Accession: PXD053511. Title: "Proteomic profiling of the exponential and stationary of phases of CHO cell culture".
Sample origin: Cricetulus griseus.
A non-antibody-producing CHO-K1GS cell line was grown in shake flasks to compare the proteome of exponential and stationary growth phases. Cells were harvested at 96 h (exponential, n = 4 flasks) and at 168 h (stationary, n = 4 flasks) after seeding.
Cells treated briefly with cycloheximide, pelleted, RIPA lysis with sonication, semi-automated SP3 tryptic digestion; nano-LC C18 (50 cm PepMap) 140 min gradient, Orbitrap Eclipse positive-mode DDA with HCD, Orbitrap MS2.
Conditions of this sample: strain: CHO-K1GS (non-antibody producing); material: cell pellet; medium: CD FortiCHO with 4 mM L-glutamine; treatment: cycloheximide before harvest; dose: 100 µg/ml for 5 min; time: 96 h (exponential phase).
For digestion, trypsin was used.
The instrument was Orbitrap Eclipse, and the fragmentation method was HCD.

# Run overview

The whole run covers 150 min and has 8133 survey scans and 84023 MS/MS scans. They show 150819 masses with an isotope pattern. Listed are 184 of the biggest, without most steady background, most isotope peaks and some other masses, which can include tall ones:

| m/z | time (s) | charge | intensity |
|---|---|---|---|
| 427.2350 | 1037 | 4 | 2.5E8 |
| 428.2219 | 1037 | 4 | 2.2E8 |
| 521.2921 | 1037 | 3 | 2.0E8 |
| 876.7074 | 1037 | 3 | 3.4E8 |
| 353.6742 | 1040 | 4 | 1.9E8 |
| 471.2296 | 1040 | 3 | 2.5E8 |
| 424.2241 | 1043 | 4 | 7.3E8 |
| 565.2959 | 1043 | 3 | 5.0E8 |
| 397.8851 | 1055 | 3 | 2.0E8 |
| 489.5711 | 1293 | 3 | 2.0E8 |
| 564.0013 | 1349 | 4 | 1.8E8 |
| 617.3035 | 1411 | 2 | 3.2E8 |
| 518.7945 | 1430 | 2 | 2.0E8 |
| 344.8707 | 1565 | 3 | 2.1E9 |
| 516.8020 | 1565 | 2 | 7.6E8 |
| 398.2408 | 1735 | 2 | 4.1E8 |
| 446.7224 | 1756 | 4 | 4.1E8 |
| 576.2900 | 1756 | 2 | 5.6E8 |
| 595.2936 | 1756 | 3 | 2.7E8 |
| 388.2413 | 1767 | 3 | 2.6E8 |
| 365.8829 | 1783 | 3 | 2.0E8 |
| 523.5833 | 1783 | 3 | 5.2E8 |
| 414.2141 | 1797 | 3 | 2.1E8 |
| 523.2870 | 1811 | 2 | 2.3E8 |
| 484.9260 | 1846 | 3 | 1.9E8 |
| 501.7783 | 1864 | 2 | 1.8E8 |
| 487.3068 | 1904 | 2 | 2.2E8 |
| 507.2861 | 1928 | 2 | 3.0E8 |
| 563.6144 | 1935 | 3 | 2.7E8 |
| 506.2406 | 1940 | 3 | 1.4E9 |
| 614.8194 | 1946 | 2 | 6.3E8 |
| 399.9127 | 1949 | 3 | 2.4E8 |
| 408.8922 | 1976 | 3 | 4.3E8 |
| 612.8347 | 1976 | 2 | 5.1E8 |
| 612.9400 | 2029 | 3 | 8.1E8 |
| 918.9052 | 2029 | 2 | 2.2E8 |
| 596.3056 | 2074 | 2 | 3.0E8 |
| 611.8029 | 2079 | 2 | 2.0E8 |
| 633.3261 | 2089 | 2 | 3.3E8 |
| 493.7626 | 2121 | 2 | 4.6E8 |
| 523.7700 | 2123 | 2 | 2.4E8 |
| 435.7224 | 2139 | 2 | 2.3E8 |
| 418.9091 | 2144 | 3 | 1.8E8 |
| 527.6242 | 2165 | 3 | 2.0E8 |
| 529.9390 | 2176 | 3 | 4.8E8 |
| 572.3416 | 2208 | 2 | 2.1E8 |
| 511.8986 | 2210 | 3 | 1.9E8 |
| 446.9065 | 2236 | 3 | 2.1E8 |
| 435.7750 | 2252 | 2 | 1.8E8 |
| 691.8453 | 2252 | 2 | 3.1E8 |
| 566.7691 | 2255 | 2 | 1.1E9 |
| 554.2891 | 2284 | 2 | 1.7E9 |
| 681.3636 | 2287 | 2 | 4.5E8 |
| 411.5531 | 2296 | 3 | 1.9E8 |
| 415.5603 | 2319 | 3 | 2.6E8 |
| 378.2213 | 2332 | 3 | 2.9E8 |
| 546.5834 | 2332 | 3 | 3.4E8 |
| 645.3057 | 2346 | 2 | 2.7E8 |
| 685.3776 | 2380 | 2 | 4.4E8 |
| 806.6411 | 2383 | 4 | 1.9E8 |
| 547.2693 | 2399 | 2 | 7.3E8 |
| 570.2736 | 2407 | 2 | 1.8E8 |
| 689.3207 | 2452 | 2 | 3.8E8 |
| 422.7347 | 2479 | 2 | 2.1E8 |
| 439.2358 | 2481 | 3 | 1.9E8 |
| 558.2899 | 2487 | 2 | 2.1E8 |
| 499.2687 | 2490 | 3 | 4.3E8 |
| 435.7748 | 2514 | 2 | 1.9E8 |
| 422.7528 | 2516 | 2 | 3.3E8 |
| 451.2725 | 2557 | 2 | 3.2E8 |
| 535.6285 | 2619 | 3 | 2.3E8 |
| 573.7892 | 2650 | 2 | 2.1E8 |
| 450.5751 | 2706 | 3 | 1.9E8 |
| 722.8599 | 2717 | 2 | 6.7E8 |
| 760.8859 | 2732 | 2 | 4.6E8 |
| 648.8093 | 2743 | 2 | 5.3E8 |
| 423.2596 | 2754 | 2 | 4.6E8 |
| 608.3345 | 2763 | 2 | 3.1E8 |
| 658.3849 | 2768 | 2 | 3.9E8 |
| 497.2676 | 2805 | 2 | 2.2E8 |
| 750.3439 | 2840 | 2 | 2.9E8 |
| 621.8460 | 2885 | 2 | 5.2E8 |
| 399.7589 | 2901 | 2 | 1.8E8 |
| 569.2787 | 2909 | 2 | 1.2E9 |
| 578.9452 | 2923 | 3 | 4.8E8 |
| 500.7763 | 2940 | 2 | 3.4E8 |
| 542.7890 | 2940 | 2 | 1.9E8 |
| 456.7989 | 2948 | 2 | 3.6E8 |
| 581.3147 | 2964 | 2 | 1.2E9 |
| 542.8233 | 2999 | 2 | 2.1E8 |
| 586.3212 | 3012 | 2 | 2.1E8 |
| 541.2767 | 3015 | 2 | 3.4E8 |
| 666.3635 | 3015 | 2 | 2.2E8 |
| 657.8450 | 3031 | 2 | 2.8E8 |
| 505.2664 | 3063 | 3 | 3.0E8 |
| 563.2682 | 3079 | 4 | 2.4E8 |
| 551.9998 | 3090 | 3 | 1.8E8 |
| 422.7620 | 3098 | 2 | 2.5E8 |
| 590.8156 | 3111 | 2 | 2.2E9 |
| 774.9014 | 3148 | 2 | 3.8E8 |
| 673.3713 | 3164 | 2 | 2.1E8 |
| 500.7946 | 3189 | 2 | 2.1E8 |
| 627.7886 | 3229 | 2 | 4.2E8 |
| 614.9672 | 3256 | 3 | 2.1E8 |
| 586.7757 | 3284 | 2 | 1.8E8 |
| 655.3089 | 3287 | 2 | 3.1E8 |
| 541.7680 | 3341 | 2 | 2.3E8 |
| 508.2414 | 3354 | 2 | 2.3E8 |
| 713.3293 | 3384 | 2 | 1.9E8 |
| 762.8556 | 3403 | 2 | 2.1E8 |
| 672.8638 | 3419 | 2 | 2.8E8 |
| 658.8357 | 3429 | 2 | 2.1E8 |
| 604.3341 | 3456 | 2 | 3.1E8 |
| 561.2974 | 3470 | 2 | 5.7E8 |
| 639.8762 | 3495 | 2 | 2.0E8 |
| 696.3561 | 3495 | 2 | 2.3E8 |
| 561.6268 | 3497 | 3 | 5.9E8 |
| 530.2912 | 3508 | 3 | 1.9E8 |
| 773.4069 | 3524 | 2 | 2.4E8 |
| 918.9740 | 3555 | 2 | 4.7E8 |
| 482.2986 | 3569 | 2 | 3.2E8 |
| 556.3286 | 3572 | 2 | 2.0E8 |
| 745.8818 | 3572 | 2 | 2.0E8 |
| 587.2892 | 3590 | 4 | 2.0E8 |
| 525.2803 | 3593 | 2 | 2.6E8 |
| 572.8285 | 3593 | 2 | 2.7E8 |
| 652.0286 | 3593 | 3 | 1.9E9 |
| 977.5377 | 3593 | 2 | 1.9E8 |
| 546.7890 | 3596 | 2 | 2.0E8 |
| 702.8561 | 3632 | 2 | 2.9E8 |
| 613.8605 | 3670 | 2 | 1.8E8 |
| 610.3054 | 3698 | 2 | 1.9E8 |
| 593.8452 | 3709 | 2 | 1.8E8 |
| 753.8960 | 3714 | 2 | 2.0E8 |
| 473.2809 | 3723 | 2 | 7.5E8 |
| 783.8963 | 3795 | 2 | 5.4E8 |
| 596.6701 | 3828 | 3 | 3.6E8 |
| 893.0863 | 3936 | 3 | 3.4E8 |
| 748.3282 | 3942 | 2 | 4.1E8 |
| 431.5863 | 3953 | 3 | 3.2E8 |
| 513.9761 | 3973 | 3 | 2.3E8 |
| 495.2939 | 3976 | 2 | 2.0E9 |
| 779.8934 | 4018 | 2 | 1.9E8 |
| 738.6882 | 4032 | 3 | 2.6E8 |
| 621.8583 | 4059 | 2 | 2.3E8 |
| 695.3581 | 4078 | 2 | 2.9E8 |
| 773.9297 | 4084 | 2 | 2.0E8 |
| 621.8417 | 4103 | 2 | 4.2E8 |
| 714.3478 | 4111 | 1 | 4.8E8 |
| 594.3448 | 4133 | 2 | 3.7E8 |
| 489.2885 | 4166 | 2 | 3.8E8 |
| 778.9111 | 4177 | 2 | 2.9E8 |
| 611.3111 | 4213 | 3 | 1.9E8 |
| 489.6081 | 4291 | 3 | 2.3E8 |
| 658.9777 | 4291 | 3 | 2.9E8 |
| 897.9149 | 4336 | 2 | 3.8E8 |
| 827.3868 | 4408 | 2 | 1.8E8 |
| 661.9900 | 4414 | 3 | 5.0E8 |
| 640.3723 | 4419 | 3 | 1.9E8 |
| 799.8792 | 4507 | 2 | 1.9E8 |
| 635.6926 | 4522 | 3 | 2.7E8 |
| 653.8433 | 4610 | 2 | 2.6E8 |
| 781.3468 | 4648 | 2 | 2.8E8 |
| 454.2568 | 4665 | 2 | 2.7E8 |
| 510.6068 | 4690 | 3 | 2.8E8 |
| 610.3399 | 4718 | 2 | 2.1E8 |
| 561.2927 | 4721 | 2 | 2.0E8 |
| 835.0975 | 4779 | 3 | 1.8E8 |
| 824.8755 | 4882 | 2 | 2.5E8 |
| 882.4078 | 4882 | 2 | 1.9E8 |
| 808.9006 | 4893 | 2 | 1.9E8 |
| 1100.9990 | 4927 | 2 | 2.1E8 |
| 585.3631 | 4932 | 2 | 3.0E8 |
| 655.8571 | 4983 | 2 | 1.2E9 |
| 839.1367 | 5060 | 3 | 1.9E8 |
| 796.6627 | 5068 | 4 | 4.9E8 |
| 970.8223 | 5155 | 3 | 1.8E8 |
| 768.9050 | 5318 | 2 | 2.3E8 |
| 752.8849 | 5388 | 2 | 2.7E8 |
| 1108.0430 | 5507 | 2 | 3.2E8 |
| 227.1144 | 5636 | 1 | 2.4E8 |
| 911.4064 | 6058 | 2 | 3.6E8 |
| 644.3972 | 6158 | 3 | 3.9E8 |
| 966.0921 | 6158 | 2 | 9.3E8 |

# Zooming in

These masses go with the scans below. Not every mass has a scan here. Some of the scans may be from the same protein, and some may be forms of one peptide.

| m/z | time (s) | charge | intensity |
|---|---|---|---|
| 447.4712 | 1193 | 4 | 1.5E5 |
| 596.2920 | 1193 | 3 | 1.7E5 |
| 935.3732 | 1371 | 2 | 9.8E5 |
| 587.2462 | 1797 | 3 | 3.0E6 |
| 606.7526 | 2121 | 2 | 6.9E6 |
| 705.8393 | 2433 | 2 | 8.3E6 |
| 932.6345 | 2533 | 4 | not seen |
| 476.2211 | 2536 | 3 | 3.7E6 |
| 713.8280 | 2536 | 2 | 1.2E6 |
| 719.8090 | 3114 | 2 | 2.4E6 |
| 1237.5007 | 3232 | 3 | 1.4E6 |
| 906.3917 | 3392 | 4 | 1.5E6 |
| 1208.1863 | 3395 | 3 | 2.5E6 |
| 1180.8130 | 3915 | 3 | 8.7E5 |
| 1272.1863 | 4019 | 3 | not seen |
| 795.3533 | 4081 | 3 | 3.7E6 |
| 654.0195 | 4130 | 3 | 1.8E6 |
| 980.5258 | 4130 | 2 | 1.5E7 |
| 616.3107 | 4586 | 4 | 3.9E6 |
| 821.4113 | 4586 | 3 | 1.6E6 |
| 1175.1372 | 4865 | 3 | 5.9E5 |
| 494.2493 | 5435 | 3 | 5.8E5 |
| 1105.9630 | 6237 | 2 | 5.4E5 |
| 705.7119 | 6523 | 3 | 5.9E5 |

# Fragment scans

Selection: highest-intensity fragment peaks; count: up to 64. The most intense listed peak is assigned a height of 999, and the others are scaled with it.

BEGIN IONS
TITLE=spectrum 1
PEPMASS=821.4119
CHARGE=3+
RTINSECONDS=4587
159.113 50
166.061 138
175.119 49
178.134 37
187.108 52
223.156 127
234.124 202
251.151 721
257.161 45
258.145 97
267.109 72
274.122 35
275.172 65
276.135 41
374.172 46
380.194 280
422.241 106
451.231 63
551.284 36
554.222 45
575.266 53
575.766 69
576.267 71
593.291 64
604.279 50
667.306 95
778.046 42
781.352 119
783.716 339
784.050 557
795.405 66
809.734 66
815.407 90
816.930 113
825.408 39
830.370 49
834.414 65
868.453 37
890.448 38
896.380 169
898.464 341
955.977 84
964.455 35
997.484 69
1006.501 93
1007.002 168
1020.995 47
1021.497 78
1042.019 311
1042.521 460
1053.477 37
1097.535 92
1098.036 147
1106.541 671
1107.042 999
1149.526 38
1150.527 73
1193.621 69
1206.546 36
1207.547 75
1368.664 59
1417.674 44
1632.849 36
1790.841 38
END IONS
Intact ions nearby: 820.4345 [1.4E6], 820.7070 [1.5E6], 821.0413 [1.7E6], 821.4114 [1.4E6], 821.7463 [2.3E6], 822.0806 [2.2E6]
Rank 1: LHEATDYPWRPTLSPFEFQK [almost certain, 99%]
Identified fragments:
275.172 y2
422.241 y3
551.284 y4
795.405 y6
1193.621 y10
1632.849 y13
816.930 y13 2+
898.464 y14 2+
955.977 y15 2+
1006.501 y16 2+
1042.019 y17 2+
1106.541 y18 2+
783.716 y19 3+
251.151 b2
380.194 b3
451.231 b4
667.306 b6
830.370 b7
834.414 b14 2+
1020.995 b17 2+
257.161 y2-H2O
258.145 y2-NH3
1097.535 y18-H2O 2+
1098.036 y18-NH3 2+
825.408 b14-H2O 2+
223.156 a2
815.407 precursor-H2O 3+
267.109 int HE
276.135 int FQ
374.172 int PFE
784.050 y19 3+ iso1
1007.002 y16 2+ iso1
1021.497 b17 2+ iso1
1042.521 y17 2+ iso1
1107.042 y18 2+ iso1
Probably mixed in: SVASQFFTQEEGPGVDGMTTSER [z=3] - y1 175.119, b2 187.108, y5 593.291, y7 781.352, y8 896.380, y11 1149.526, y12 1206.546

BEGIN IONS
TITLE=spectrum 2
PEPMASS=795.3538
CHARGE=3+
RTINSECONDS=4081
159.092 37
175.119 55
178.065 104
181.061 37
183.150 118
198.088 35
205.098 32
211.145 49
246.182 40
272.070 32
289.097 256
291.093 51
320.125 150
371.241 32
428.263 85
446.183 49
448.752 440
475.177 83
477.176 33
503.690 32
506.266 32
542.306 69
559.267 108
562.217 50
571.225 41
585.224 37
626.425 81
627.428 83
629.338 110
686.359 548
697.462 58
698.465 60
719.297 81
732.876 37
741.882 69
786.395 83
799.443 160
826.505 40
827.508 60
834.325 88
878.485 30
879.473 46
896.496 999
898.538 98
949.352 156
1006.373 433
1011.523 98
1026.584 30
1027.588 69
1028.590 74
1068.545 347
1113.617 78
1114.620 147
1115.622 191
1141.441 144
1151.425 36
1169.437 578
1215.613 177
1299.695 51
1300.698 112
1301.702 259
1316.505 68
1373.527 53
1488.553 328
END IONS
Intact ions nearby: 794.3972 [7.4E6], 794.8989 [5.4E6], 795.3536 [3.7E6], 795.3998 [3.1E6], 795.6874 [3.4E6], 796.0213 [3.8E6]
Rank 1: RC[+57.0215]ELC[+57.0215]DDGYFGDPLGSNGPVR [almost certain, 99%]
Identified fragments:
175.119 y1
371.241 y3
428.263 y4
542.306 y5
629.338 y6
686.359 y7
799.443 y8
896.496 y9
448.752 y9 2+
1011.523 y10
506.266 y10 2+
1068.545 y11
1215.613 y12
446.183 b3
559.267 b4
719.297 b5
834.325 b6
949.352 b7
475.177 b7 2+
1006.373 b8
503.690 b8 2+
1169.437 b9
585.224 b9 2+
1316.505 b10
1373.527 b11
1488.553 b12
878.485 y9-H2O
879.473 y9-NH3
1151.425 b9-H2O
1141.441 a9
183.150 int PL-CO
205.098 int FG
211.145 int PL
320.125 int FGD
Probably mixed in: C[+57.0215]QWSEAEAPLAVVK [z=2] - y2 246.182, b2 289.097, y6 626.425, y7 697.462, y8 826.505, y10 1026.584, y11 1113.617, y12 1299.695

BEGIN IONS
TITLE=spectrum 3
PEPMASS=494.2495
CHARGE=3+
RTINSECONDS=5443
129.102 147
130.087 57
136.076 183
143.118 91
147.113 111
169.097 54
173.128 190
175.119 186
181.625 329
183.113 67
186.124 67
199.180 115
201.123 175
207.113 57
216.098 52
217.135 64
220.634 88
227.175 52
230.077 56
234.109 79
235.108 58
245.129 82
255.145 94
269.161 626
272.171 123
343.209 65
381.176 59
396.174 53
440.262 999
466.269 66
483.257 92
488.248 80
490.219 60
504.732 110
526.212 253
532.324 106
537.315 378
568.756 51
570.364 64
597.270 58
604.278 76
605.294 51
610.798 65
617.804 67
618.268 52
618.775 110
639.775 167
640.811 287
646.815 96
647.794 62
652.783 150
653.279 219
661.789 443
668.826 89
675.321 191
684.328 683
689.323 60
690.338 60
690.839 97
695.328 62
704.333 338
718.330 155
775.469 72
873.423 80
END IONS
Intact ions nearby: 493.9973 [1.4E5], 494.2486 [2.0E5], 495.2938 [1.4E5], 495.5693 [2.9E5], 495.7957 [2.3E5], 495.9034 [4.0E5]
Rank 1: no peptide assigned

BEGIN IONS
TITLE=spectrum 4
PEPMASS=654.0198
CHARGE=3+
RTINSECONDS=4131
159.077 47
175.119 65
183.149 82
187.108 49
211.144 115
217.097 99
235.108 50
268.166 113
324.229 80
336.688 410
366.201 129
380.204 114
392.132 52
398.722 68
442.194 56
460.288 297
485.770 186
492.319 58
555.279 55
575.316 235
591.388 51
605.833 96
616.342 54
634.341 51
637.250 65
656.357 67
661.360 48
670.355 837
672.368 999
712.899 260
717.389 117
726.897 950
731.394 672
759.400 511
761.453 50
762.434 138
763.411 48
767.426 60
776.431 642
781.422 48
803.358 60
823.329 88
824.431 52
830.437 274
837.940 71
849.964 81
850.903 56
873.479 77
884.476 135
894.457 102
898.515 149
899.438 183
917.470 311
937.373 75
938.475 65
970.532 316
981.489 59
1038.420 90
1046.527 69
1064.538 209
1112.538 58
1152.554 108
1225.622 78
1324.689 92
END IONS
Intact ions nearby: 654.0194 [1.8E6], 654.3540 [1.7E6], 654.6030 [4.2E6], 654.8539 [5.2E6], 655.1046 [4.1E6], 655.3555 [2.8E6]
Rank 1: VSVPLIAQGNSYPSETAVK [highly likely, 90%]
Identified fragments:
634.341 y6
731.394 y7
366.201 y7 2+
894.457 y8
981.489 y9
1152.554 y11
837.940 y16 2+
187.108 b2
268.166 b3-H2O
591.388 b6-H2O
Probably mixed in: KVTSVVFHPSQELVFSASPDATIR [z=4] - y1 175.119, y4 460.288, y5 575.316, y6 672.368, y7 759.400, b7 761.453, y8 830.437, b8 898.515, y9 917.470, y10 1064.538

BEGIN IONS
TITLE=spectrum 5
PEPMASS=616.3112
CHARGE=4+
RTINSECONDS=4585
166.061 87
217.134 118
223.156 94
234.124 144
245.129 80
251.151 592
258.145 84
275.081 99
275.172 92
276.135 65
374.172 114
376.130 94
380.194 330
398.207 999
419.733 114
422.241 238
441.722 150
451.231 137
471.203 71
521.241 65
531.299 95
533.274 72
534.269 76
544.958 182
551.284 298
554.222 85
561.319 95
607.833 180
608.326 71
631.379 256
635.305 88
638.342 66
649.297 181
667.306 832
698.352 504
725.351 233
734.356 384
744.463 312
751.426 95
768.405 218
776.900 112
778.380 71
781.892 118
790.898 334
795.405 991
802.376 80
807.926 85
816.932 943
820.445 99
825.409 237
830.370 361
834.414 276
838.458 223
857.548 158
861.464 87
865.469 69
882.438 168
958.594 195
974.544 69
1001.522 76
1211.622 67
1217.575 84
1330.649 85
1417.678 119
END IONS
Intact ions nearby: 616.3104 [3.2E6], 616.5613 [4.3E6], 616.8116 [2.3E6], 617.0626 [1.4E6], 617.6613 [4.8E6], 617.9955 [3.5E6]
Same neutral mass as scan 1, at another charge and at about the same time. Shared peaks include scan 1's b6, b7, b14 2+, y2, y3, y4, y6 and y13 2+.
Rank 1: LHEATDYPWRPTLSPFEFQK [almost certain, 99%]
Identified fragments:
275.172 y2
422.241 y3
551.284 y4
698.352 y5
795.405 y6
398.207 y6 2+
882.438 y7
441.722 y7 2+
768.405 y12 2+
816.932 y13 2+
544.958 y13 3+
251.151 b2
380.194 b3
451.231 b4
667.306 b6
830.370 b7
635.305 b10 2+
734.356 b12 2+
790.898 b13 2+
834.414 b14 2+
258.145 y2-NH3
533.274 y4-H2O
778.380 y6-NH3
807.926 y13-H2O 2+
534.269 b5-H2O
649.297 b6-H2O
725.351 b12-H2O 2+
781.892 b13-H2O 2+
825.409 b14-H2O 2+
223.156 a2
802.376 a7
217.134 int PF-CO
245.129 int PF
276.135 int FQ
374.172 int PFE
521.241 int PFEF
638.342 int PWRPT
751.426 int PWRPTL

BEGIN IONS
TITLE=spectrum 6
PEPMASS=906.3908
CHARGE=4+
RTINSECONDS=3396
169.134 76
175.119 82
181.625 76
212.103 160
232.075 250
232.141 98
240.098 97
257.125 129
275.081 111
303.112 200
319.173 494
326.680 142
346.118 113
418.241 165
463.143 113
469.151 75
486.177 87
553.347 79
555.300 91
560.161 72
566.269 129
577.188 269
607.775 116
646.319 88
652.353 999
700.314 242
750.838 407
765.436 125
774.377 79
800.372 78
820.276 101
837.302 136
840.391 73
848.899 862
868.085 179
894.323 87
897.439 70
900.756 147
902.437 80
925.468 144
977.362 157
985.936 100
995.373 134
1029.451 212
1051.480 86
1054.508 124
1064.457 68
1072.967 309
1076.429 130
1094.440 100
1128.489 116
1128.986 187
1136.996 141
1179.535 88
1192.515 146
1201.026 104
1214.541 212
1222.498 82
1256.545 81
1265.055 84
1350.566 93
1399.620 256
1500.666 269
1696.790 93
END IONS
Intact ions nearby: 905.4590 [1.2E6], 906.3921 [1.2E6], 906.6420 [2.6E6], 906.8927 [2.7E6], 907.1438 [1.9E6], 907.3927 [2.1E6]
Rank 1: AC[+57.0215]AC[+57.0215]NPYGTVQQQSSC[+57.0215]NPVTGQC[+57.0215]EC[+57.0215]LPHVSGR [almost certain, 99%]
Identified fragments:
175.119 y1
232.141 y2
319.173 y3
418.241 y4
555.300 y5
652.353 y6
326.680 y6 2+
765.436 y7
925.468 y8
1054.508 y9
1214.541 y10
607.775 y10 2+
1399.620 y12
700.314 y12 2+
1500.666 y13
750.838 y13 2+
800.372 y14 2+
1696.790 y15
848.899 y15 2+
566.269 y15 3+
985.936 y17 2+
1029.451 y18 2+
1072.967 y19 2+
1136.996 y20 2+
1201.026 y21 2+
1265.055 y22 2+
232.075 b2
303.112 b3
463.143 b4
577.188 b5
837.302 b7
894.323 b8
995.373 b9
1094.440 b10
1222.498 b11
1350.566 b12
840.391 y15-NH3 2+
1064.457 y19-NH3 2+
1128.489 y20-NH3 2+
1192.515 y21-NH3 2+
1256.545 y22-NH3 2+
560.161 b5-NH3
820.276 b7-NH3
977.362 b9-H2O
1076.429 b10-H2O
212.103 int NP
257.125 int QQ
275.081 int C[+57.0215]N
346.118 int AC[+57.0215]N
646.319 int PYGTVQ
1128.986 y20-NH3 2+ iso1

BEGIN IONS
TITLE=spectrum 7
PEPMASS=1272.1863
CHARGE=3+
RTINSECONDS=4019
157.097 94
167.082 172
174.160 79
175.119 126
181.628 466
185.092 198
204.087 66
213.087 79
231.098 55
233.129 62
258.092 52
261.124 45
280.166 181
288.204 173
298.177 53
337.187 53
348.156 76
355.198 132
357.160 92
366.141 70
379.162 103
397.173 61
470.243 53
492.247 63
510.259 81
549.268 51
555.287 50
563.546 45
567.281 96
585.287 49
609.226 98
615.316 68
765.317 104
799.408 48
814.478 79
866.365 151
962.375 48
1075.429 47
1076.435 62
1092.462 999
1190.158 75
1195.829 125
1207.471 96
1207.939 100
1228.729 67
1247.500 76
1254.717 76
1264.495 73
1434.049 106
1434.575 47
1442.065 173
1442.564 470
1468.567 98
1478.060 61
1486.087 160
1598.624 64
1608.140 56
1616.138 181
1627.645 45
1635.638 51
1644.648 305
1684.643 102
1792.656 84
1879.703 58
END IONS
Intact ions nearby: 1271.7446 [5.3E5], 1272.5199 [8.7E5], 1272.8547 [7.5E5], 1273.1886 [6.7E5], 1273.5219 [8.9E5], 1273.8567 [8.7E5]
Rank 1: ETPSLGPYSPC[+57.0215]VLC[+57.0215]TC[+57.0215]NGHSETC[+57.0215]DPETGVC[+57.0215]NC[+57.0215]R [highly likely, 90%]
Identified fragments:
175.119 y1
609.226 y4
765.317 y6
866.365 y7
1092.462 y9
1468.567 y12
1684.643 y14
1442.065 y24 2+
231.098 b2
585.287 b6
1075.429 y9-NH3
1635.638 y28-NH3 2+
213.087 b2-H2O
397.173 b4-H2O
510.259 b5-H2O
567.281 b6-H2O
280.166 int PSL-H2O
298.177 int PSL
348.156 int PYS
355.198 int PSLG
357.160 int PC[+57.0215]V
470.243 int PC[+57.0215]VL
615.316 int PSLGPY
1076.435 y9-NH3 iso1
1442.564 y24 2+ iso1

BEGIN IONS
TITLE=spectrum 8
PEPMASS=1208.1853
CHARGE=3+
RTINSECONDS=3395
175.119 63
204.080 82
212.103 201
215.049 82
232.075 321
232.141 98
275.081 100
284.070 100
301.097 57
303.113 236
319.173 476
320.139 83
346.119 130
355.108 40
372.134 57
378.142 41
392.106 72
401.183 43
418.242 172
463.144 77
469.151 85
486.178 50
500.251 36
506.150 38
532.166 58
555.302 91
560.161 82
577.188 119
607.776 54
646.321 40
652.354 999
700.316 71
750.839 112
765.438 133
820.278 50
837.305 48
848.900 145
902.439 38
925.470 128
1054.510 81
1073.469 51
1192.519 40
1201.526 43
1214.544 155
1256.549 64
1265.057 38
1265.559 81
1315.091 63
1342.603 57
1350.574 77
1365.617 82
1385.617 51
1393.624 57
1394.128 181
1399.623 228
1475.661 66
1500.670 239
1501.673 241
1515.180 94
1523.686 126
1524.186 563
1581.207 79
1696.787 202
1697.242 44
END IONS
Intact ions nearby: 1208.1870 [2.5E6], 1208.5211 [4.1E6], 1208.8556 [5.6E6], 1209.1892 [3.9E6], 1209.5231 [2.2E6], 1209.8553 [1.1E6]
The same neutral mass as scan 6, at another charge and at about the same time. Shared peaks include that scan's y10 2+, y12, y12 2+, y13, y13 2+, y15, y15 2+ and y22 2+.
Rank 1: AC[+57.0215]AC[+57.0215]NPYGTVQQQSSC[+57.0215]NPVTGQC[+57.0215]EC[+57.0215]LPHVSGR [almost certain, 99%]
Identified fragments:
175.119 y1
232.141 y2
319.173 y3
418.242 y4
555.302 y5
652.354 y6
765.438 y7
925.470 y8
1054.510 y9
1214.544 y10
607.776 y10 2+
1342.603 y11
1399.623 y12
700.316 y12 2+
1500.670 y13
750.839 y13 2+
1696.787 y15
848.900 y15 2+
1265.057 y22 2+
1393.624 y25 2+
1523.686 y27 2+
232.075 b2
303.113 b3
463.144 b4
577.188 b5
837.305 b7
1192.519 y21-NH3 2+
1256.549 y22-NH3 2+
1515.180 y27-NH3 2+
560.161 b5-NH3
820.278 b7-NH3
204.080 a2
212.103 int NP
275.081 int C[+57.0215]N
346.119 int AC[+57.0215]N
372.134 int C[+57.0215]NP
392.106 int C[+57.0215]AC[+57.0215]
506.150 int C[+57.0215]AC[+57.0215]N
646.321 int PYGTVQ
1265.559 y22 2+ iso1
1394.128 y25 2+ iso1
1501.673 y13 iso1

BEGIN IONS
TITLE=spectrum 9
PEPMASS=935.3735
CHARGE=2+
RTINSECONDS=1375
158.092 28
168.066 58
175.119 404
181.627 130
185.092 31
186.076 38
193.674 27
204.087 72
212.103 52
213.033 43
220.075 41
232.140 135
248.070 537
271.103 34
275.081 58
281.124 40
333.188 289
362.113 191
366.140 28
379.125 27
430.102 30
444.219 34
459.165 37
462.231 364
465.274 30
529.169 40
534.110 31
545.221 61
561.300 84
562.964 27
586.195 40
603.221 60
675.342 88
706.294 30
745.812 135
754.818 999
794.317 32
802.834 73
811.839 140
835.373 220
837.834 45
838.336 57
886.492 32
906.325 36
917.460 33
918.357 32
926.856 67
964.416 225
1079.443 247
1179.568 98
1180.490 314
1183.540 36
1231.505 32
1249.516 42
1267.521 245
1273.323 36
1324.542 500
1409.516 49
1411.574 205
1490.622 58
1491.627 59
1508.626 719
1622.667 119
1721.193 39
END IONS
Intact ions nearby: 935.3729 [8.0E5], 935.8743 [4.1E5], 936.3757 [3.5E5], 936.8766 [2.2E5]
Rank 1: SC[+57.0215]NPSGSTDEC[+57.0215]NVETGR [almost certain, 99%]
Identified fragments:
175.119 y1
232.140 y2
333.188 y3
462.231 y4
561.300 y5
675.342 y6
835.373 y7
964.416 y8
1079.443 y9
1180.490 y10
1267.521 y11
1324.542 y12
1411.574 y13
706.294 y13 2+
1508.626 y14
754.818 y14 2+
1622.667 y15
811.839 y15 2+
248.070 b2
362.113 b3
459.165 b4
603.221 b6
906.325 b9
158.092 y1-NH3
444.219 y4-H2O
1249.516 y11-H2O
1490.622 y14-H2O
745.812 y14-H2O 2+
802.834 y15-H2O 2+
529.169 b5-NH3
586.195 b6-NH3
220.075 a2
926.856 precursor-NH3 2+
185.092 int PS
212.103 int NP
275.081 int C[+57.0215]N
545.221 int PSGSTD
1491.627 y14-H2O iso1

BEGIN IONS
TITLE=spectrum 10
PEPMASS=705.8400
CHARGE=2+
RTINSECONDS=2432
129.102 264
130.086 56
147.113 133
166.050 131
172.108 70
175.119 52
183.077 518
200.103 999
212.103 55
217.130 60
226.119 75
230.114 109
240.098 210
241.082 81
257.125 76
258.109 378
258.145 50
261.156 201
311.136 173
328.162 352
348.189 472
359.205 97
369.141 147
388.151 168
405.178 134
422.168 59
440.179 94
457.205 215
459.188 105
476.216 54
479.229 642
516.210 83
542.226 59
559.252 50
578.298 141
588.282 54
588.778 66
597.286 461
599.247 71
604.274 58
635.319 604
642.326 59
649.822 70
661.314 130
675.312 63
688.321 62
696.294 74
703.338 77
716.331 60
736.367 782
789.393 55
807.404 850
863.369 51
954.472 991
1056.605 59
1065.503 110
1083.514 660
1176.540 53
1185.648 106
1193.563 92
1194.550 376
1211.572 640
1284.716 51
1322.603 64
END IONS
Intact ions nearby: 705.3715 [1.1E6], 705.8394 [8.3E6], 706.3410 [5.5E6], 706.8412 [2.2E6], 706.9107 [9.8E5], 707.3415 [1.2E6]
Rank 1: AQQEFATGVMSNK [almost certain, 99%]
Identified fragments:
147.113 y1
261.156 y2
348.189 y3
479.229 y4
578.298 y5
635.319 y6
736.367 y7
807.404 y8
954.472 y9
1083.514 y10
1211.572 y11
200.103 b2
328.162 b3
457.205 b4
604.274 b5
675.312 b6
129.102 y1-H2O
130.086 y1-NH3
789.393 y8-H2O
1065.503 y10-H2O
1193.563 y11-H2O
1194.550 y11-NH3
597.286 y11-H2O 2+
1322.603 y12-NH3
661.314 y12-H2O 2+
183.077 b2-NH3
311.136 b3-NH3
440.179 b4-NH3
172.108 a2
212.103 int ATG-H2O
230.114 int ATG
240.098 int QE-H2O
257.125 int QQ
258.109 int QE
258.145 int TGV
405.178 int QEF
476.216 int QEFA

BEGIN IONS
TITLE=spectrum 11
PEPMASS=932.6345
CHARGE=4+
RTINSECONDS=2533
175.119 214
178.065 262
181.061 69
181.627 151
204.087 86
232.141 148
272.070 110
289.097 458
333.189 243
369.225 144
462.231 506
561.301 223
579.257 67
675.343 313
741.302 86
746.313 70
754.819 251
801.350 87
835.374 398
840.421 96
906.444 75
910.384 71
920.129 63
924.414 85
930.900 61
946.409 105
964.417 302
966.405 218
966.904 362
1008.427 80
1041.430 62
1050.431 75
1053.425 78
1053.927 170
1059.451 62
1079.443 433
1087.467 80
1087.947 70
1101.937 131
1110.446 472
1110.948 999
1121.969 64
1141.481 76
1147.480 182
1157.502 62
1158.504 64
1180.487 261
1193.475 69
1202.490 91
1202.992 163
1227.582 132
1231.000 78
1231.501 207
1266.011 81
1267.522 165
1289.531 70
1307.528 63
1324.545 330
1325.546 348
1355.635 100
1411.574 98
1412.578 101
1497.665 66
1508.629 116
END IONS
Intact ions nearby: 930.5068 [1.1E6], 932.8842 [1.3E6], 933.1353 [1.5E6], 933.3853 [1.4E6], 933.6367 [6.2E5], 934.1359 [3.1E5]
Against scan 9, the neutral mass is about 1857.78 Da heavier. Shared peaks include scan 9's y8, y9, y10, y11, y12, y13, y14 and y14 2+.
Rank 1: C[+57.0215]QPGFHSLTEAGC[+57.0215]RPC[+57.0215]SC[+57.0215]NPSGSTDEC[+57.0215]NVETGR [almost certain, 99%]
Identified fragments:
175.119 y1
232.141 y2
333.189 y3
462.231 y4
561.301 y5
675.343 y6
835.374 y7
964.417 y8
1079.443 y9
1180.487 y10
1267.522 y11
1324.545 y12
1411.574 y13
1508.629 y14
754.819 y14 2+
289.097 b2
1157.502 b10
579.257 b10 2+
801.350 b14 2+
1053.425 b18 2+
1110.446 b19 2+
1202.490 b21 2+
1231.000 b22 2+
946.409 y8-H2O
1307.528 y12-NH3
272.070 b2-NH3
910.384 b8-NH3
1101.937 b19-NH3 2+
1193.475 b21-H2O 2+
1266.011 b23-NH3 2+
1053.927 b18 2+ iso1
1110.948 b19 2+ iso1
1158.504 b10 iso1
1202.992 b21 2+ iso1
1231.501 b22 2+ iso1
1325.546 y12 iso1
1412.578 y13 iso1

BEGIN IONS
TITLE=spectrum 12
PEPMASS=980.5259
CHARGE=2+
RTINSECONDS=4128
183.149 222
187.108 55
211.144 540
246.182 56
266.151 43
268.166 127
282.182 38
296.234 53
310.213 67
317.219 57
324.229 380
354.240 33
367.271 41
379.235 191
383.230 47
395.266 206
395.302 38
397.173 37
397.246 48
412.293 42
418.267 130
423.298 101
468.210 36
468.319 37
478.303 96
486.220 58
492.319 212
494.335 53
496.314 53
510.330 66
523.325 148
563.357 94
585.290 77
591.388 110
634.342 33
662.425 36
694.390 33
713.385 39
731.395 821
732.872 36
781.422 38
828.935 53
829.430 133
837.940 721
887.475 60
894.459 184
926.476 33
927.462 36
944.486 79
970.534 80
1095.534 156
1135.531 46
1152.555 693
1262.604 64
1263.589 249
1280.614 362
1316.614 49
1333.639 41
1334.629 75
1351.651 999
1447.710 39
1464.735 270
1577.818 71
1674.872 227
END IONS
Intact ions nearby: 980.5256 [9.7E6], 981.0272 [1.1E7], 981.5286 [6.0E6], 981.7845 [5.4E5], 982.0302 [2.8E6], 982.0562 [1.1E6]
Same neutral mass as scan 4, at another charge and at about the same time. The peaks in common include scan 4's b2, y6, y7, y8, y11 and y16 2+.
Rank 1: VSVPLIAQGNSYPSETAVK [almost certain, 99%]
Identified fragments:
246.182 y2
317.219 y3
418.267 y4
634.342 y6
731.395 y7
894.459 y8
1095.534 y10
1152.555 y11
1280.614 y12
1351.651 y13
1464.735 y14
732.872 y14 2+
1577.818 y15
1674.872 y16
837.940 y16 2+
887.475 y17 2+
187.108 b2
383.230 b4
496.314 b5
713.385 y7-H2O
1135.531 y11-NH3
1262.604 y12-H2O
1263.589 y12-NH3
1333.639 y13-H2O
1334.629 y13-NH3
1447.710 y14-NH3
828.935 y16-H2O 2+
829.430 y16-NH3 2+
268.166 b3-H2O
478.303 b5-H2O
591.388 b6-H2O
662.425 b7-H2O
468.319 a5
183.149 int PL-CO
211.144 int PL
310.213 int VPL
324.229 int PLI
395.266 int PLIA
397.246 int SVPL
423.298 int VPLI
486.220 int PSETA
523.325 int PLIAQ
585.290 int PSETAV

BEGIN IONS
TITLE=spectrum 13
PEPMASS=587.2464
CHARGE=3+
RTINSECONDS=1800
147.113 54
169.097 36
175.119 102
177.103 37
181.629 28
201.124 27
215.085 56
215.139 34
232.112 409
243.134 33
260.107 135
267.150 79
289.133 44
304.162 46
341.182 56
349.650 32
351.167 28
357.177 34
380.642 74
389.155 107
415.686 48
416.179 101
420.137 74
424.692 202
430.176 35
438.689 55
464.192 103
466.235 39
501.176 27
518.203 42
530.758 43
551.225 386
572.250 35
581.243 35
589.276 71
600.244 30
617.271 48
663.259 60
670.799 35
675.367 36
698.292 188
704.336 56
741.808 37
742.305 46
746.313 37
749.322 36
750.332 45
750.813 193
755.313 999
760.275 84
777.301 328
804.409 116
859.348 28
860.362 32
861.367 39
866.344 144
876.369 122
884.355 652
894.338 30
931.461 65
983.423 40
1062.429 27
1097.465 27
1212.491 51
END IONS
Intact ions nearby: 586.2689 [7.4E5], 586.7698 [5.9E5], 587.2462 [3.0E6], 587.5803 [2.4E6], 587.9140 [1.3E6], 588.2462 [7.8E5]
Rank 1: C[+57.0215]VC[+57.0215]KDNVEGFSC[+57.0215]ER [almost certain, 99%]
Identified fragments:
175.119 y1
304.162 y2
464.192 y3
551.225 y4
698.292 y5
349.650 y5 2+
755.313 y6
884.355 y7
983.423 y8
1097.465 y9
1212.491 y10
670.799 y11 2+
750.813 y12 2+
260.107 b2
420.137 b3
663.259 b5
777.301 b6
389.155 b6 2+
876.369 b7
438.689 b7 2+
1062.429 b9
866.344 y7-H2O
741.808 y12-H2O 2+
742.305 y12-NH3 2+
760.275 b6-NH3
380.642 b6-NH3 2+
859.348 b7-NH3
430.176 b7-NH3 2+
232.112 a2
581.243 precursor-H2O 3+
289.133 int C[+57.0215]K
518.203 int C[+57.0215]KDN

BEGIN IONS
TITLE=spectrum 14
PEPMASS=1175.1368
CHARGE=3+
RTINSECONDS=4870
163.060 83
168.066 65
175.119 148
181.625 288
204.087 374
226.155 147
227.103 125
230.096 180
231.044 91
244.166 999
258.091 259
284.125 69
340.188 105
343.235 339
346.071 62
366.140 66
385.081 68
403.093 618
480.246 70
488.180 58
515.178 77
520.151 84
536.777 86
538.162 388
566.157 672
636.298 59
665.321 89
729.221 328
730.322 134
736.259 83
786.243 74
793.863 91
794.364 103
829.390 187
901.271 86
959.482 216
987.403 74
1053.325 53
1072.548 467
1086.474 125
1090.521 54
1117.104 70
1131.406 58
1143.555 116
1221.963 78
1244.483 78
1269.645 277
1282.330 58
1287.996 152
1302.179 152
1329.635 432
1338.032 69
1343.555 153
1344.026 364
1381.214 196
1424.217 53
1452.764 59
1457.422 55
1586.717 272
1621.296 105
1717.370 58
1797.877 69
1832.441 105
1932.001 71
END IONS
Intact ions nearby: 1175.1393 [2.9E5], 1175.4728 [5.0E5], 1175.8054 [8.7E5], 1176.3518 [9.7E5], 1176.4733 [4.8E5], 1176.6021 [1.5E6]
Rank 1: C[+39.9949]SDGYYGDSTLGTSSDC[+57.0215]QPC[+57.0215]PC[+57.0215]PGGSSC[+57.0215]AIVPK [about even, 40%]
Identified fragments:
244.166 y2
343.235 y3
1072.548 y11
536.777 y11 2+
1329.635 y13
665.321 y13 2+
1586.717 y15
793.863 y15 2+
231.044 b2
346.071 b3
403.093 b4
566.157 b5
729.221 b6
786.243 b7
901.271 b8
226.155 y2-H2O
385.081 b4-H2O
538.162 a5
230.096 int PC[+57.0215]-CO
258.091 int PC[+57.0215]
515.178 int PC[+57.0215]PC[+57.0215]
794.364 y15 2+ iso1

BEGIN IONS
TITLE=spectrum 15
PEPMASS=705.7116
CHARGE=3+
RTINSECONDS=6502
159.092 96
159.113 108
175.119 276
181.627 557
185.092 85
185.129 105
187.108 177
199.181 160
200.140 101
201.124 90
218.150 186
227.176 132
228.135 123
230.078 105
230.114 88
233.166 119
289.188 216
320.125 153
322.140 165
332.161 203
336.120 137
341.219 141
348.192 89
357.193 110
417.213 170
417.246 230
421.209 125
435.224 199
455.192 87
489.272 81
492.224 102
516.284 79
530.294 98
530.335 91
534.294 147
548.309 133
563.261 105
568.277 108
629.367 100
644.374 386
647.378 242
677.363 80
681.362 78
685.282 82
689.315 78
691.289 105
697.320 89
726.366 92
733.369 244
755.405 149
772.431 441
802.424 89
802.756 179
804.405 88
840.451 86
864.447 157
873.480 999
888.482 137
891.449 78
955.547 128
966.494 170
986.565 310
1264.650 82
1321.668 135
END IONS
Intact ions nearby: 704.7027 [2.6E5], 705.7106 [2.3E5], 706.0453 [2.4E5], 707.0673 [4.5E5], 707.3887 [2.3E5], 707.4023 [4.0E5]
Rank 1: VSYALLFGDYLTQNIQAAK [almost certain, 99%]
Identified fragments:
218.150 y2
289.188 y3
417.246 y4
530.335 y5
644.374 y6
772.431 y7
873.480 y8
986.565 y9
1264.650 y11
1321.668 y12
187.108 b2
421.209 b4
534.294 b5
647.378 b6
966.494 b9
200.140 y2-H2O
201.124 y2-NH3
755.405 y7-NH3
726.366 y13-NH3 2+
332.161 b3-H2O
516.284 b5-H2O
629.367 b6-H2O
159.113 a2
185.129 int AL
199.181 int LL-CO
227.176 int LL
228.135 int NI
230.114 int TQ
320.125 int FGD
322.140 int SYA
336.120 int GDY
348.192 int YAL
435.224 int SYAL

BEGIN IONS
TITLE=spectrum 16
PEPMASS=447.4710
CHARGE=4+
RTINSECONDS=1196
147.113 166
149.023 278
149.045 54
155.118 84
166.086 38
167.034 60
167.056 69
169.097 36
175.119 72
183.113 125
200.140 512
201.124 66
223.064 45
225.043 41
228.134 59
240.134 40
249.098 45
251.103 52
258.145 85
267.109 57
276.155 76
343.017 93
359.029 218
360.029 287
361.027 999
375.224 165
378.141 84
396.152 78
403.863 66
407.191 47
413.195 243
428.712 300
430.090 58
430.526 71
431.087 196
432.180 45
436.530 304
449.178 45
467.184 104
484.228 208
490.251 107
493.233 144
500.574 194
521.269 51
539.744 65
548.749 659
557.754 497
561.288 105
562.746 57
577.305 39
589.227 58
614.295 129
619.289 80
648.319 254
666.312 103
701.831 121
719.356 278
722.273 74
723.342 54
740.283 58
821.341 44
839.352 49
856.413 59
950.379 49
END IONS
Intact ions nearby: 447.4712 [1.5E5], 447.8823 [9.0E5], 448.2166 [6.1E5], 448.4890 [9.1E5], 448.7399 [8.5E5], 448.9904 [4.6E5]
Rank 1: SSLPADESVKDHSTTGR [highly likely, 90%]
Identified fragments:
175.119 y1
521.269 y5
666.312 y12 2+
701.831 y13 2+
500.574 y14 3+

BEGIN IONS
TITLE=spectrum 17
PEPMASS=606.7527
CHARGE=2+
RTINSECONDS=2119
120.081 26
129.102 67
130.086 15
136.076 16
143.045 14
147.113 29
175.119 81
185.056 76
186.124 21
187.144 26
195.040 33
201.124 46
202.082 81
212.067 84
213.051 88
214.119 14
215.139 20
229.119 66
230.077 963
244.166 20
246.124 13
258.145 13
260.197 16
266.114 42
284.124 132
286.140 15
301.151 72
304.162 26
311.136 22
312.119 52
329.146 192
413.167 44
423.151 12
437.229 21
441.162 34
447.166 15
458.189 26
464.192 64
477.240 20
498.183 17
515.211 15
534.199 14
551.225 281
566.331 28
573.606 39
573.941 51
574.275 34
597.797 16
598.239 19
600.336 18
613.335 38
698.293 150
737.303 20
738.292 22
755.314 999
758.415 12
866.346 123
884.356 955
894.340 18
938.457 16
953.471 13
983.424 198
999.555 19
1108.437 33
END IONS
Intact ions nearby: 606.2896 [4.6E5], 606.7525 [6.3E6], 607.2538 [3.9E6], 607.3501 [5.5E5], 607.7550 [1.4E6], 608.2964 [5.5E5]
Compared with scan 13, this peptide measures about 547.23 Da lighter. The peaks in common include scan 13's y1, y2, y3, y4, y5, y6, y7 and y8. Moved by the same mass: that scan's b6 to 230.077 (b2 here), b7 to 329.146 (b3 here), b9 to 515.211 (b5 here).
Rank 1: DNVEGFSC[+57.0215]ER [almost certain, 99%]
Identified fragments:
175.119 y1
304.162 y2
464.192 y3
551.225 y4
698.293 y5
755.314 y6
884.356 y7
983.424 y8
230.077 b2
329.146 b3
458.189 b4
515.211 b5
447.166 y3-NH3
534.199 y4-NH3
737.303 y6-H2O
738.292 y6-NH3
866.346 y7-H2O
212.067 b2-H2O
213.051 b2-NH3
311.136 b3-H2O
312.119 b3-NH3
441.162 b4-NH3
498.183 b5-NH3
202.082 a2
301.151 a3
598.239 precursor-NH3 2+
186.124 int NV-CO
201.124 int VE-CO
214.119 int NV
229.119 int VE
286.140 int VEG
120.081 Imm-F

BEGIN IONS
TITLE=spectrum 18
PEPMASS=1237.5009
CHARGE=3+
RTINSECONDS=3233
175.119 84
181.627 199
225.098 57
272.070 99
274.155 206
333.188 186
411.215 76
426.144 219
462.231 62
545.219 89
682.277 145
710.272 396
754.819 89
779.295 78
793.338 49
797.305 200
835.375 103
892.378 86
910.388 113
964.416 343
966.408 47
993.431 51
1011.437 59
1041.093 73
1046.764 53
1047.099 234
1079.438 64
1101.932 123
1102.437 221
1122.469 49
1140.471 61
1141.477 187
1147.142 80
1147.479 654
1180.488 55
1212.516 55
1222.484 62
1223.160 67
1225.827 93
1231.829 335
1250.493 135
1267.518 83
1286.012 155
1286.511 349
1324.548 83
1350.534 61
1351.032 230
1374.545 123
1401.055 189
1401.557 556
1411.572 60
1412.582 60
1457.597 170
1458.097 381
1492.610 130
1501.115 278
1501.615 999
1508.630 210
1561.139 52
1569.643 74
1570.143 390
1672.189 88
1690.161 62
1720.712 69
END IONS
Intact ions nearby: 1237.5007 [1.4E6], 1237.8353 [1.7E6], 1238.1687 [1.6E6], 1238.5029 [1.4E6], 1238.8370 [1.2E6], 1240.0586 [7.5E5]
Relative to scan 11, this peptide measures about 17.03 Da lighter. Shared peaks include that scan's y8, y9, y10, y11, y12, y13, y14 and y14 2+. Moved by the same mass, divided by the ion's charge: scan 11's b2 to 272.070, b10 to 1140.471, b19 2+ to 1101.932, b22 2+ to 1222.484.
Rank 1: C[+57.0215]Q[-17.0265]PGFHSLTEAGC[+57.0215]RPC[+57.0215]SC[+57.0215]NPSGSTDEC[+57.0215]NVETGR [more likely than not, 75%]
Identified fragments:
175.119 y1
333.188 y3
462.231 y4
835.375 y7
964.416 y8
1079.438 y9
1180.488 y10
1267.518 y11
1324.548 y12
1411.572 y13
1508.630 y14
754.819 y14 2+
1250.493 y22 2+
1286.012 y23 2+
1350.534 y24 2+
1401.055 y25 2+
1457.597 y26 2+
1501.115 y27 2+
1569.643 y28 2+
1147.142 y31 3+
272.070 b2
426.144 b4
710.272 b6
797.305 b7
910.388 b8
1011.437 b9
1140.471 b10
1101.932 b19 2+
1222.484 b22 2+
1492.610 y27-NH3 2+
1561.139 y28-NH3 2+
779.295 b7-H2O
892.378 b8-H2O
993.431 b9-H2O
1122.469 b10-H2O
682.277 a6
1231.829 precursor-NH3 3+
225.098 int HS
545.219 int PSGSTD
1102.437 b19 2+ iso1
1286.511 y23 2+ iso1
1401.557 y25 2+ iso1
1412.582 y13 iso1
1458.097 y26 2+ iso1

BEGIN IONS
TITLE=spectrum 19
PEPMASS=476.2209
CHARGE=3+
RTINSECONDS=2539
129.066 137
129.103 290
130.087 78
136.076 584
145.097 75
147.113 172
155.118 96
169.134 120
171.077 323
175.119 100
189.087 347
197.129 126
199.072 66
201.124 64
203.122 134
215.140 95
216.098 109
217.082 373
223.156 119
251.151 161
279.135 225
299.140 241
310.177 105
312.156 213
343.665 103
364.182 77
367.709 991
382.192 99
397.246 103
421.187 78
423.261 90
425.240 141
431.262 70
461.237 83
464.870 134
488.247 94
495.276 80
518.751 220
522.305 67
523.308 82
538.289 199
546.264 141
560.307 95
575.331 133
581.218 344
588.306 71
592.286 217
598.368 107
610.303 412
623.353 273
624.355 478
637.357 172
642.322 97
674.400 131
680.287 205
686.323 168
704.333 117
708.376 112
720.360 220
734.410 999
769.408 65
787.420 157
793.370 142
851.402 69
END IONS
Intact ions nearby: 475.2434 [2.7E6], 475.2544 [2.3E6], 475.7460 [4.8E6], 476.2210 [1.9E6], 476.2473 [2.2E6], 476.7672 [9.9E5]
Rank 1: NEFDKLVC[+57.0215]NC[+57.0215]K [highly likely, 90%]
Identified fragments:
147.113 y1
421.187 y3
581.218 y4
680.287 y5
793.370 y6
461.237 y7 2+
518.751 y8 2+
592.286 y9 2+
129.103 y1-H2O
130.087 y1-NH3
216.098 a2
Probably mixed in: TDPVDIYK [z=2] - b2 217.082, y2 310.177, y3 423.261, y4 538.289, y5 637.357, y6 734.410

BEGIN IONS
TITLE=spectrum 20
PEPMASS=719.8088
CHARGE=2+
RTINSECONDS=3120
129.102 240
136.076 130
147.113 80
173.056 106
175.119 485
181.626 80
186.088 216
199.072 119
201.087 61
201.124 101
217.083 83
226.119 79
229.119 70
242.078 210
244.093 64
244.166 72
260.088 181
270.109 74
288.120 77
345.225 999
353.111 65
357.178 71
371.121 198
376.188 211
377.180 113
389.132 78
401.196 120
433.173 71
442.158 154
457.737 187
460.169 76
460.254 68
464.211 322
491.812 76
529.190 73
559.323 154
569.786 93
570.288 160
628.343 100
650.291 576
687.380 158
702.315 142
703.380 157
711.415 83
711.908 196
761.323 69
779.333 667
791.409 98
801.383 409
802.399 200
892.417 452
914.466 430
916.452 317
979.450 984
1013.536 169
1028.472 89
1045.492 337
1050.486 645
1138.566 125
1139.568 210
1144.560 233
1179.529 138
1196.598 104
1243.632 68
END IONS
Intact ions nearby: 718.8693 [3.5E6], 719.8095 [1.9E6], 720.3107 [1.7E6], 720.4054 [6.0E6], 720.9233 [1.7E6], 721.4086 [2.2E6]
Rank 1: DGSEASLEWSSDR [almost certain, 99%]
Identified fragments:
175.119 y1
377.180 y3
464.211 y4
650.291 y5
779.333 y6
892.417 y7
979.450 y8
1050.486 y9
1179.529 y10
173.056 b2
260.088 b3
389.132 b4
460.169 b5
761.323 y6-H2O
242.078 b3-H2O
371.121 b4-H2O
442.158 b5-H2O
529.190 b6-H2O
199.072 int SE-H2O
201.087 int EA
201.124 int SL
217.083 int SE
270.109 int SEA-H2O
288.120 int SEA

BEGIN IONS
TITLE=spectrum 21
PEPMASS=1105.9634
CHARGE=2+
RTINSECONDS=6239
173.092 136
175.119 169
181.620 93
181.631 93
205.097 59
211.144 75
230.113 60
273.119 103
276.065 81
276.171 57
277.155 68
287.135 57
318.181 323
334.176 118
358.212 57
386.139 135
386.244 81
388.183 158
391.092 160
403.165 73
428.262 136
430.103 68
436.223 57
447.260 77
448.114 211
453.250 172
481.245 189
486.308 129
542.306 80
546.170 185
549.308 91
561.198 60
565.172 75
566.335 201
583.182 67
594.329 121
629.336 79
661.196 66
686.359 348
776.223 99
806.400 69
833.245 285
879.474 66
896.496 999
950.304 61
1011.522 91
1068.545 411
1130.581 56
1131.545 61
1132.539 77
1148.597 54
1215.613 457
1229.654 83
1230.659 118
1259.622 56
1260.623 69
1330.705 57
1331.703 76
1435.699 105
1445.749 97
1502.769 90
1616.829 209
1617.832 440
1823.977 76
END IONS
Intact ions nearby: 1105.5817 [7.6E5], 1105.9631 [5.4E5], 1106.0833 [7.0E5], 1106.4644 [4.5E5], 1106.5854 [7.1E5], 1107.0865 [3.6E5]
Against scan 2, this peptide measures about 173.13 Da lighter. The peaks in common include that scan's y4, y5, y6, y7, y9, y10, y11 and y12. Shifted by that mass: that scan's b4 to 386.139 (b3 here), b5 to 546.170 (b4 here), b6 to 661.196 (b5 here), b7 to 776.223 (b6 here), b8 to 833.245 (b7 here).
Rank 1: C[+39.9949]ELC[+57.0215]DDGYFGDPLGSNGPVR [more likely than not, 70%]
Identified fragments:
175.119 y1
428.262 y4
542.306 y5
629.336 y6
686.359 y7
896.496 y9
1011.522 y10
1068.545 y11
1215.613 y12
1435.699 y14
386.139 b3
546.170 b4
661.196 b5
776.223 b6
833.245 b7
879.474 y9-NH3
205.097 int FG
211.144 int PL
276.065 int C[+57.0215]D
391.092 int C[+57.0215]DD
403.165 int ELC[+57.0215]
448.114 int C[+57.0215]DDG

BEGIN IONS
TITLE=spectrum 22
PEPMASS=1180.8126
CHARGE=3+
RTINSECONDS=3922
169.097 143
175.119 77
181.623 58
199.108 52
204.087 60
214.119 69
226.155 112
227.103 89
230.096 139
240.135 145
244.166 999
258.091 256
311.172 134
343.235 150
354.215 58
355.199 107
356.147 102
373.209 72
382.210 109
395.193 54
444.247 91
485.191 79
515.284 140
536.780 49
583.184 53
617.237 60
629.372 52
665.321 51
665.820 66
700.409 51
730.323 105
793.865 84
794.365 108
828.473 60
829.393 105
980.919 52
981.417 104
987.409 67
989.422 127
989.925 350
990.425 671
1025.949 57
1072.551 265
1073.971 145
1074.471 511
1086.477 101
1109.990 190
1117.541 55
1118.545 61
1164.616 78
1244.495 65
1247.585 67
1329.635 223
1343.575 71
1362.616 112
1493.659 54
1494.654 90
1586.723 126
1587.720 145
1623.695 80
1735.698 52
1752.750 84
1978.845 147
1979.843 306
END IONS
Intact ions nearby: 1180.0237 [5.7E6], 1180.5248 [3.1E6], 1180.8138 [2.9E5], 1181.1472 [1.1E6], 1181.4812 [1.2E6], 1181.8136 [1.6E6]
Rank 1: C[+57.0215]SDGYYGDSTLGTSSDC[+57.0215]QPC[+57.0215]PC[+57.0215]PGGSSC[+57.0215]AIVPK [about even, 60%]
Identified fragments:
244.166 y2
343.235 y3
1072.551 y11
536.780 y11 2+
1329.635 y13
665.321 y13 2+
1586.723 y15
793.865 y15 2+
583.184 b5
226.155 y2-H2O
373.209 int TLGT
665.820 y13 2+ iso1
794.365 y15 2+ iso1
1587.720 y15 iso1

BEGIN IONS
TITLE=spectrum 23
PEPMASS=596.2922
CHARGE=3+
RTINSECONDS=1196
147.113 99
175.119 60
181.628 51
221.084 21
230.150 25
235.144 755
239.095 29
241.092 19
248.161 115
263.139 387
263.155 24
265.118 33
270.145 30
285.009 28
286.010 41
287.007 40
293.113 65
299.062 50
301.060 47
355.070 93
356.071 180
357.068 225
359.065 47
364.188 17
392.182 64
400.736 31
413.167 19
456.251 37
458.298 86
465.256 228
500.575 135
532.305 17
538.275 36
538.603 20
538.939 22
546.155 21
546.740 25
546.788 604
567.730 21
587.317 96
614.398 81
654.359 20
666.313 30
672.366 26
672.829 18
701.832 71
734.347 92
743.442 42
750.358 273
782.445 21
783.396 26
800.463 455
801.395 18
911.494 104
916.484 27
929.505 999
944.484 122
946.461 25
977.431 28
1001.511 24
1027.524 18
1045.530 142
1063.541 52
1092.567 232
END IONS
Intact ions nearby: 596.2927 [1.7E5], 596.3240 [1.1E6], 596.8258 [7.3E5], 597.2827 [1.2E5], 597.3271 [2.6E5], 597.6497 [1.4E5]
The same neutral mass as scan 16, in a different charge state and at about the same time. Recurring here: that scan's y1, y12 2+, y13 2+ and y14 3+.
Rank 1: SSLPADESVKDHSTTGR [highly likely, 90%]
Identified fragments:
175.119 y1
666.313 y12 2+
701.832 y13 2+
750.358 y14 2+
500.575 y14 3+
270.145 b3-H2O

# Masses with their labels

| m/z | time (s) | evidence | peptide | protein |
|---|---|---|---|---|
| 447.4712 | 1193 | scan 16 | SSLPADESVKDHSTTGR | Sel1l |
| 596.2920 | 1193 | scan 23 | SSLPADESVKDHSTTGR | Sel1l |
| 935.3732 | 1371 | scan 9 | SC[+57.0215]NPSGSTDEC[+57.0215]NVETGR | Lamc1 |
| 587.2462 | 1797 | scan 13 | C[+57.0215]VC[+57.0215]KDNVEGFSC[+57.0215]ER | Lamc1 |
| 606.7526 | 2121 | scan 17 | DNVEGFSC[+57.0215]ER | Lamc1 |
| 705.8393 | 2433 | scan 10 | AQQEFATGVMSNK | Secretory carrier-associated membrane protein (A0A8C2LK13) |
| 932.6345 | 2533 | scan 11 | C[+57.0215]QPGFHSLTEAGC[+57.0215]RPC[+57.0215]SC[+57.0215]NPSGSTDEC[+57.0215]NVETGR | Lamc1 |
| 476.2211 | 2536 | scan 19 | NEFDKLVC[+57.0215]NC[+57.0215]K | Lamc1 |
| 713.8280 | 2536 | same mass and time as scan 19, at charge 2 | NEFDKLVC[+57.0215]NC[+57.0215]K | Lamc1 |
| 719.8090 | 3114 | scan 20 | DGSEASLEWSSDR | Lamc1 |
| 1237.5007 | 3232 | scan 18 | C[+57.0215]Q[-17.0265]PGFHSLTEAGC[+57.0215]RPC[+57.0215]SC[+57.0215]NPSGSTDEC[+57.0215]NVETGR (uncertain) | Lamc1, if the peptide is right |
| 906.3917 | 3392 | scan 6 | AC[+57.0215]AC[+57.0215]NPYGTVQQQSSC[+57.0215]NPVTGQC[+57.0215]EC[+57.0215]LPHVSGR | Lamc1 |
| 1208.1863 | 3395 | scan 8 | AC[+57.0215]AC[+57.0215]NPYGTVQQQSSC[+57.0215]NPVTGQC[+57.0215]EC[+57.0215]LPHVSGR | Lamc1 |
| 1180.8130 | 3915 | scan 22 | C[+57.0215]SDGYYGDSTLGTSSDC[+57.0215]QPC[+57.0215]PC[+57.0215]PGGSSC[+57.0215]AIVPK (uncertain) | Lamc1, if the peptide is right |
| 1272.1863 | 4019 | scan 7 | ETPSLGPYSPC[+57.0215]VLC[+57.0215]TC[+57.0215]NGHSETC[+57.0215]DPETGVC[+57.0215]NC[+57.0215]R | Lamc1 |
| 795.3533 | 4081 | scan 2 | RC[+57.0215]ELC[+57.0215]DDGYFGDPLGSNGPVR | Lamc1 |
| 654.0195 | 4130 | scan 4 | VSVPLIAQGNSYPSETAVK | Lamc1 |
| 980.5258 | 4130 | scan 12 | VSVPLIAQGNSYPSETAVK | Lamc1 |
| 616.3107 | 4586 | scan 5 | LHEATDYPWRPTLSPFEFQK | Lamc1 |
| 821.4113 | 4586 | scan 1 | LHEATDYPWRPTLSPFEFQK | Lamc1 |
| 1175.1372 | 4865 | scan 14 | C[+39.9949]SDGYYGDSTLGTSSDC[+57.0215]QPC[+57.0215]PC[+57.0215]PGGSSC[+57.0215]AIVPK (only a guess) | Lamc1, if the peptide is right |
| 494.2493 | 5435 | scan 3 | unknown | - |
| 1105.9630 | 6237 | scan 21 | C[+39.9949]ELC[+57.0215]DDGYFGDPLGSNGPVR (uncertain) | Lamc1, if the peptide is right |
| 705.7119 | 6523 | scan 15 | VSYALLFGDYLTQNIQAAK | Sel1l |

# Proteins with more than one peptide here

- Scans 1, 2, 4, 5, 6, 7, 8, 9, 11, 12, 13, 17, 19 and 20: 11 peptides of Laminin subunit gamma-1 (Lamc1, A0A8C2LYC0). These scans cover residues 296-306, 428-474, 530-542, 602-620, 625-644, 709-741, 801-821 and 881-912 of its 1607 residues. Scans 14, 18, 21 and 22 may belong here too.
- Scans 15, 16 and 23: 2 peptides of Protein sel-1 homolog 1 (Sel1l, G3HA80). These scans cover residues 37-53 and 225-243 of its 794 residues.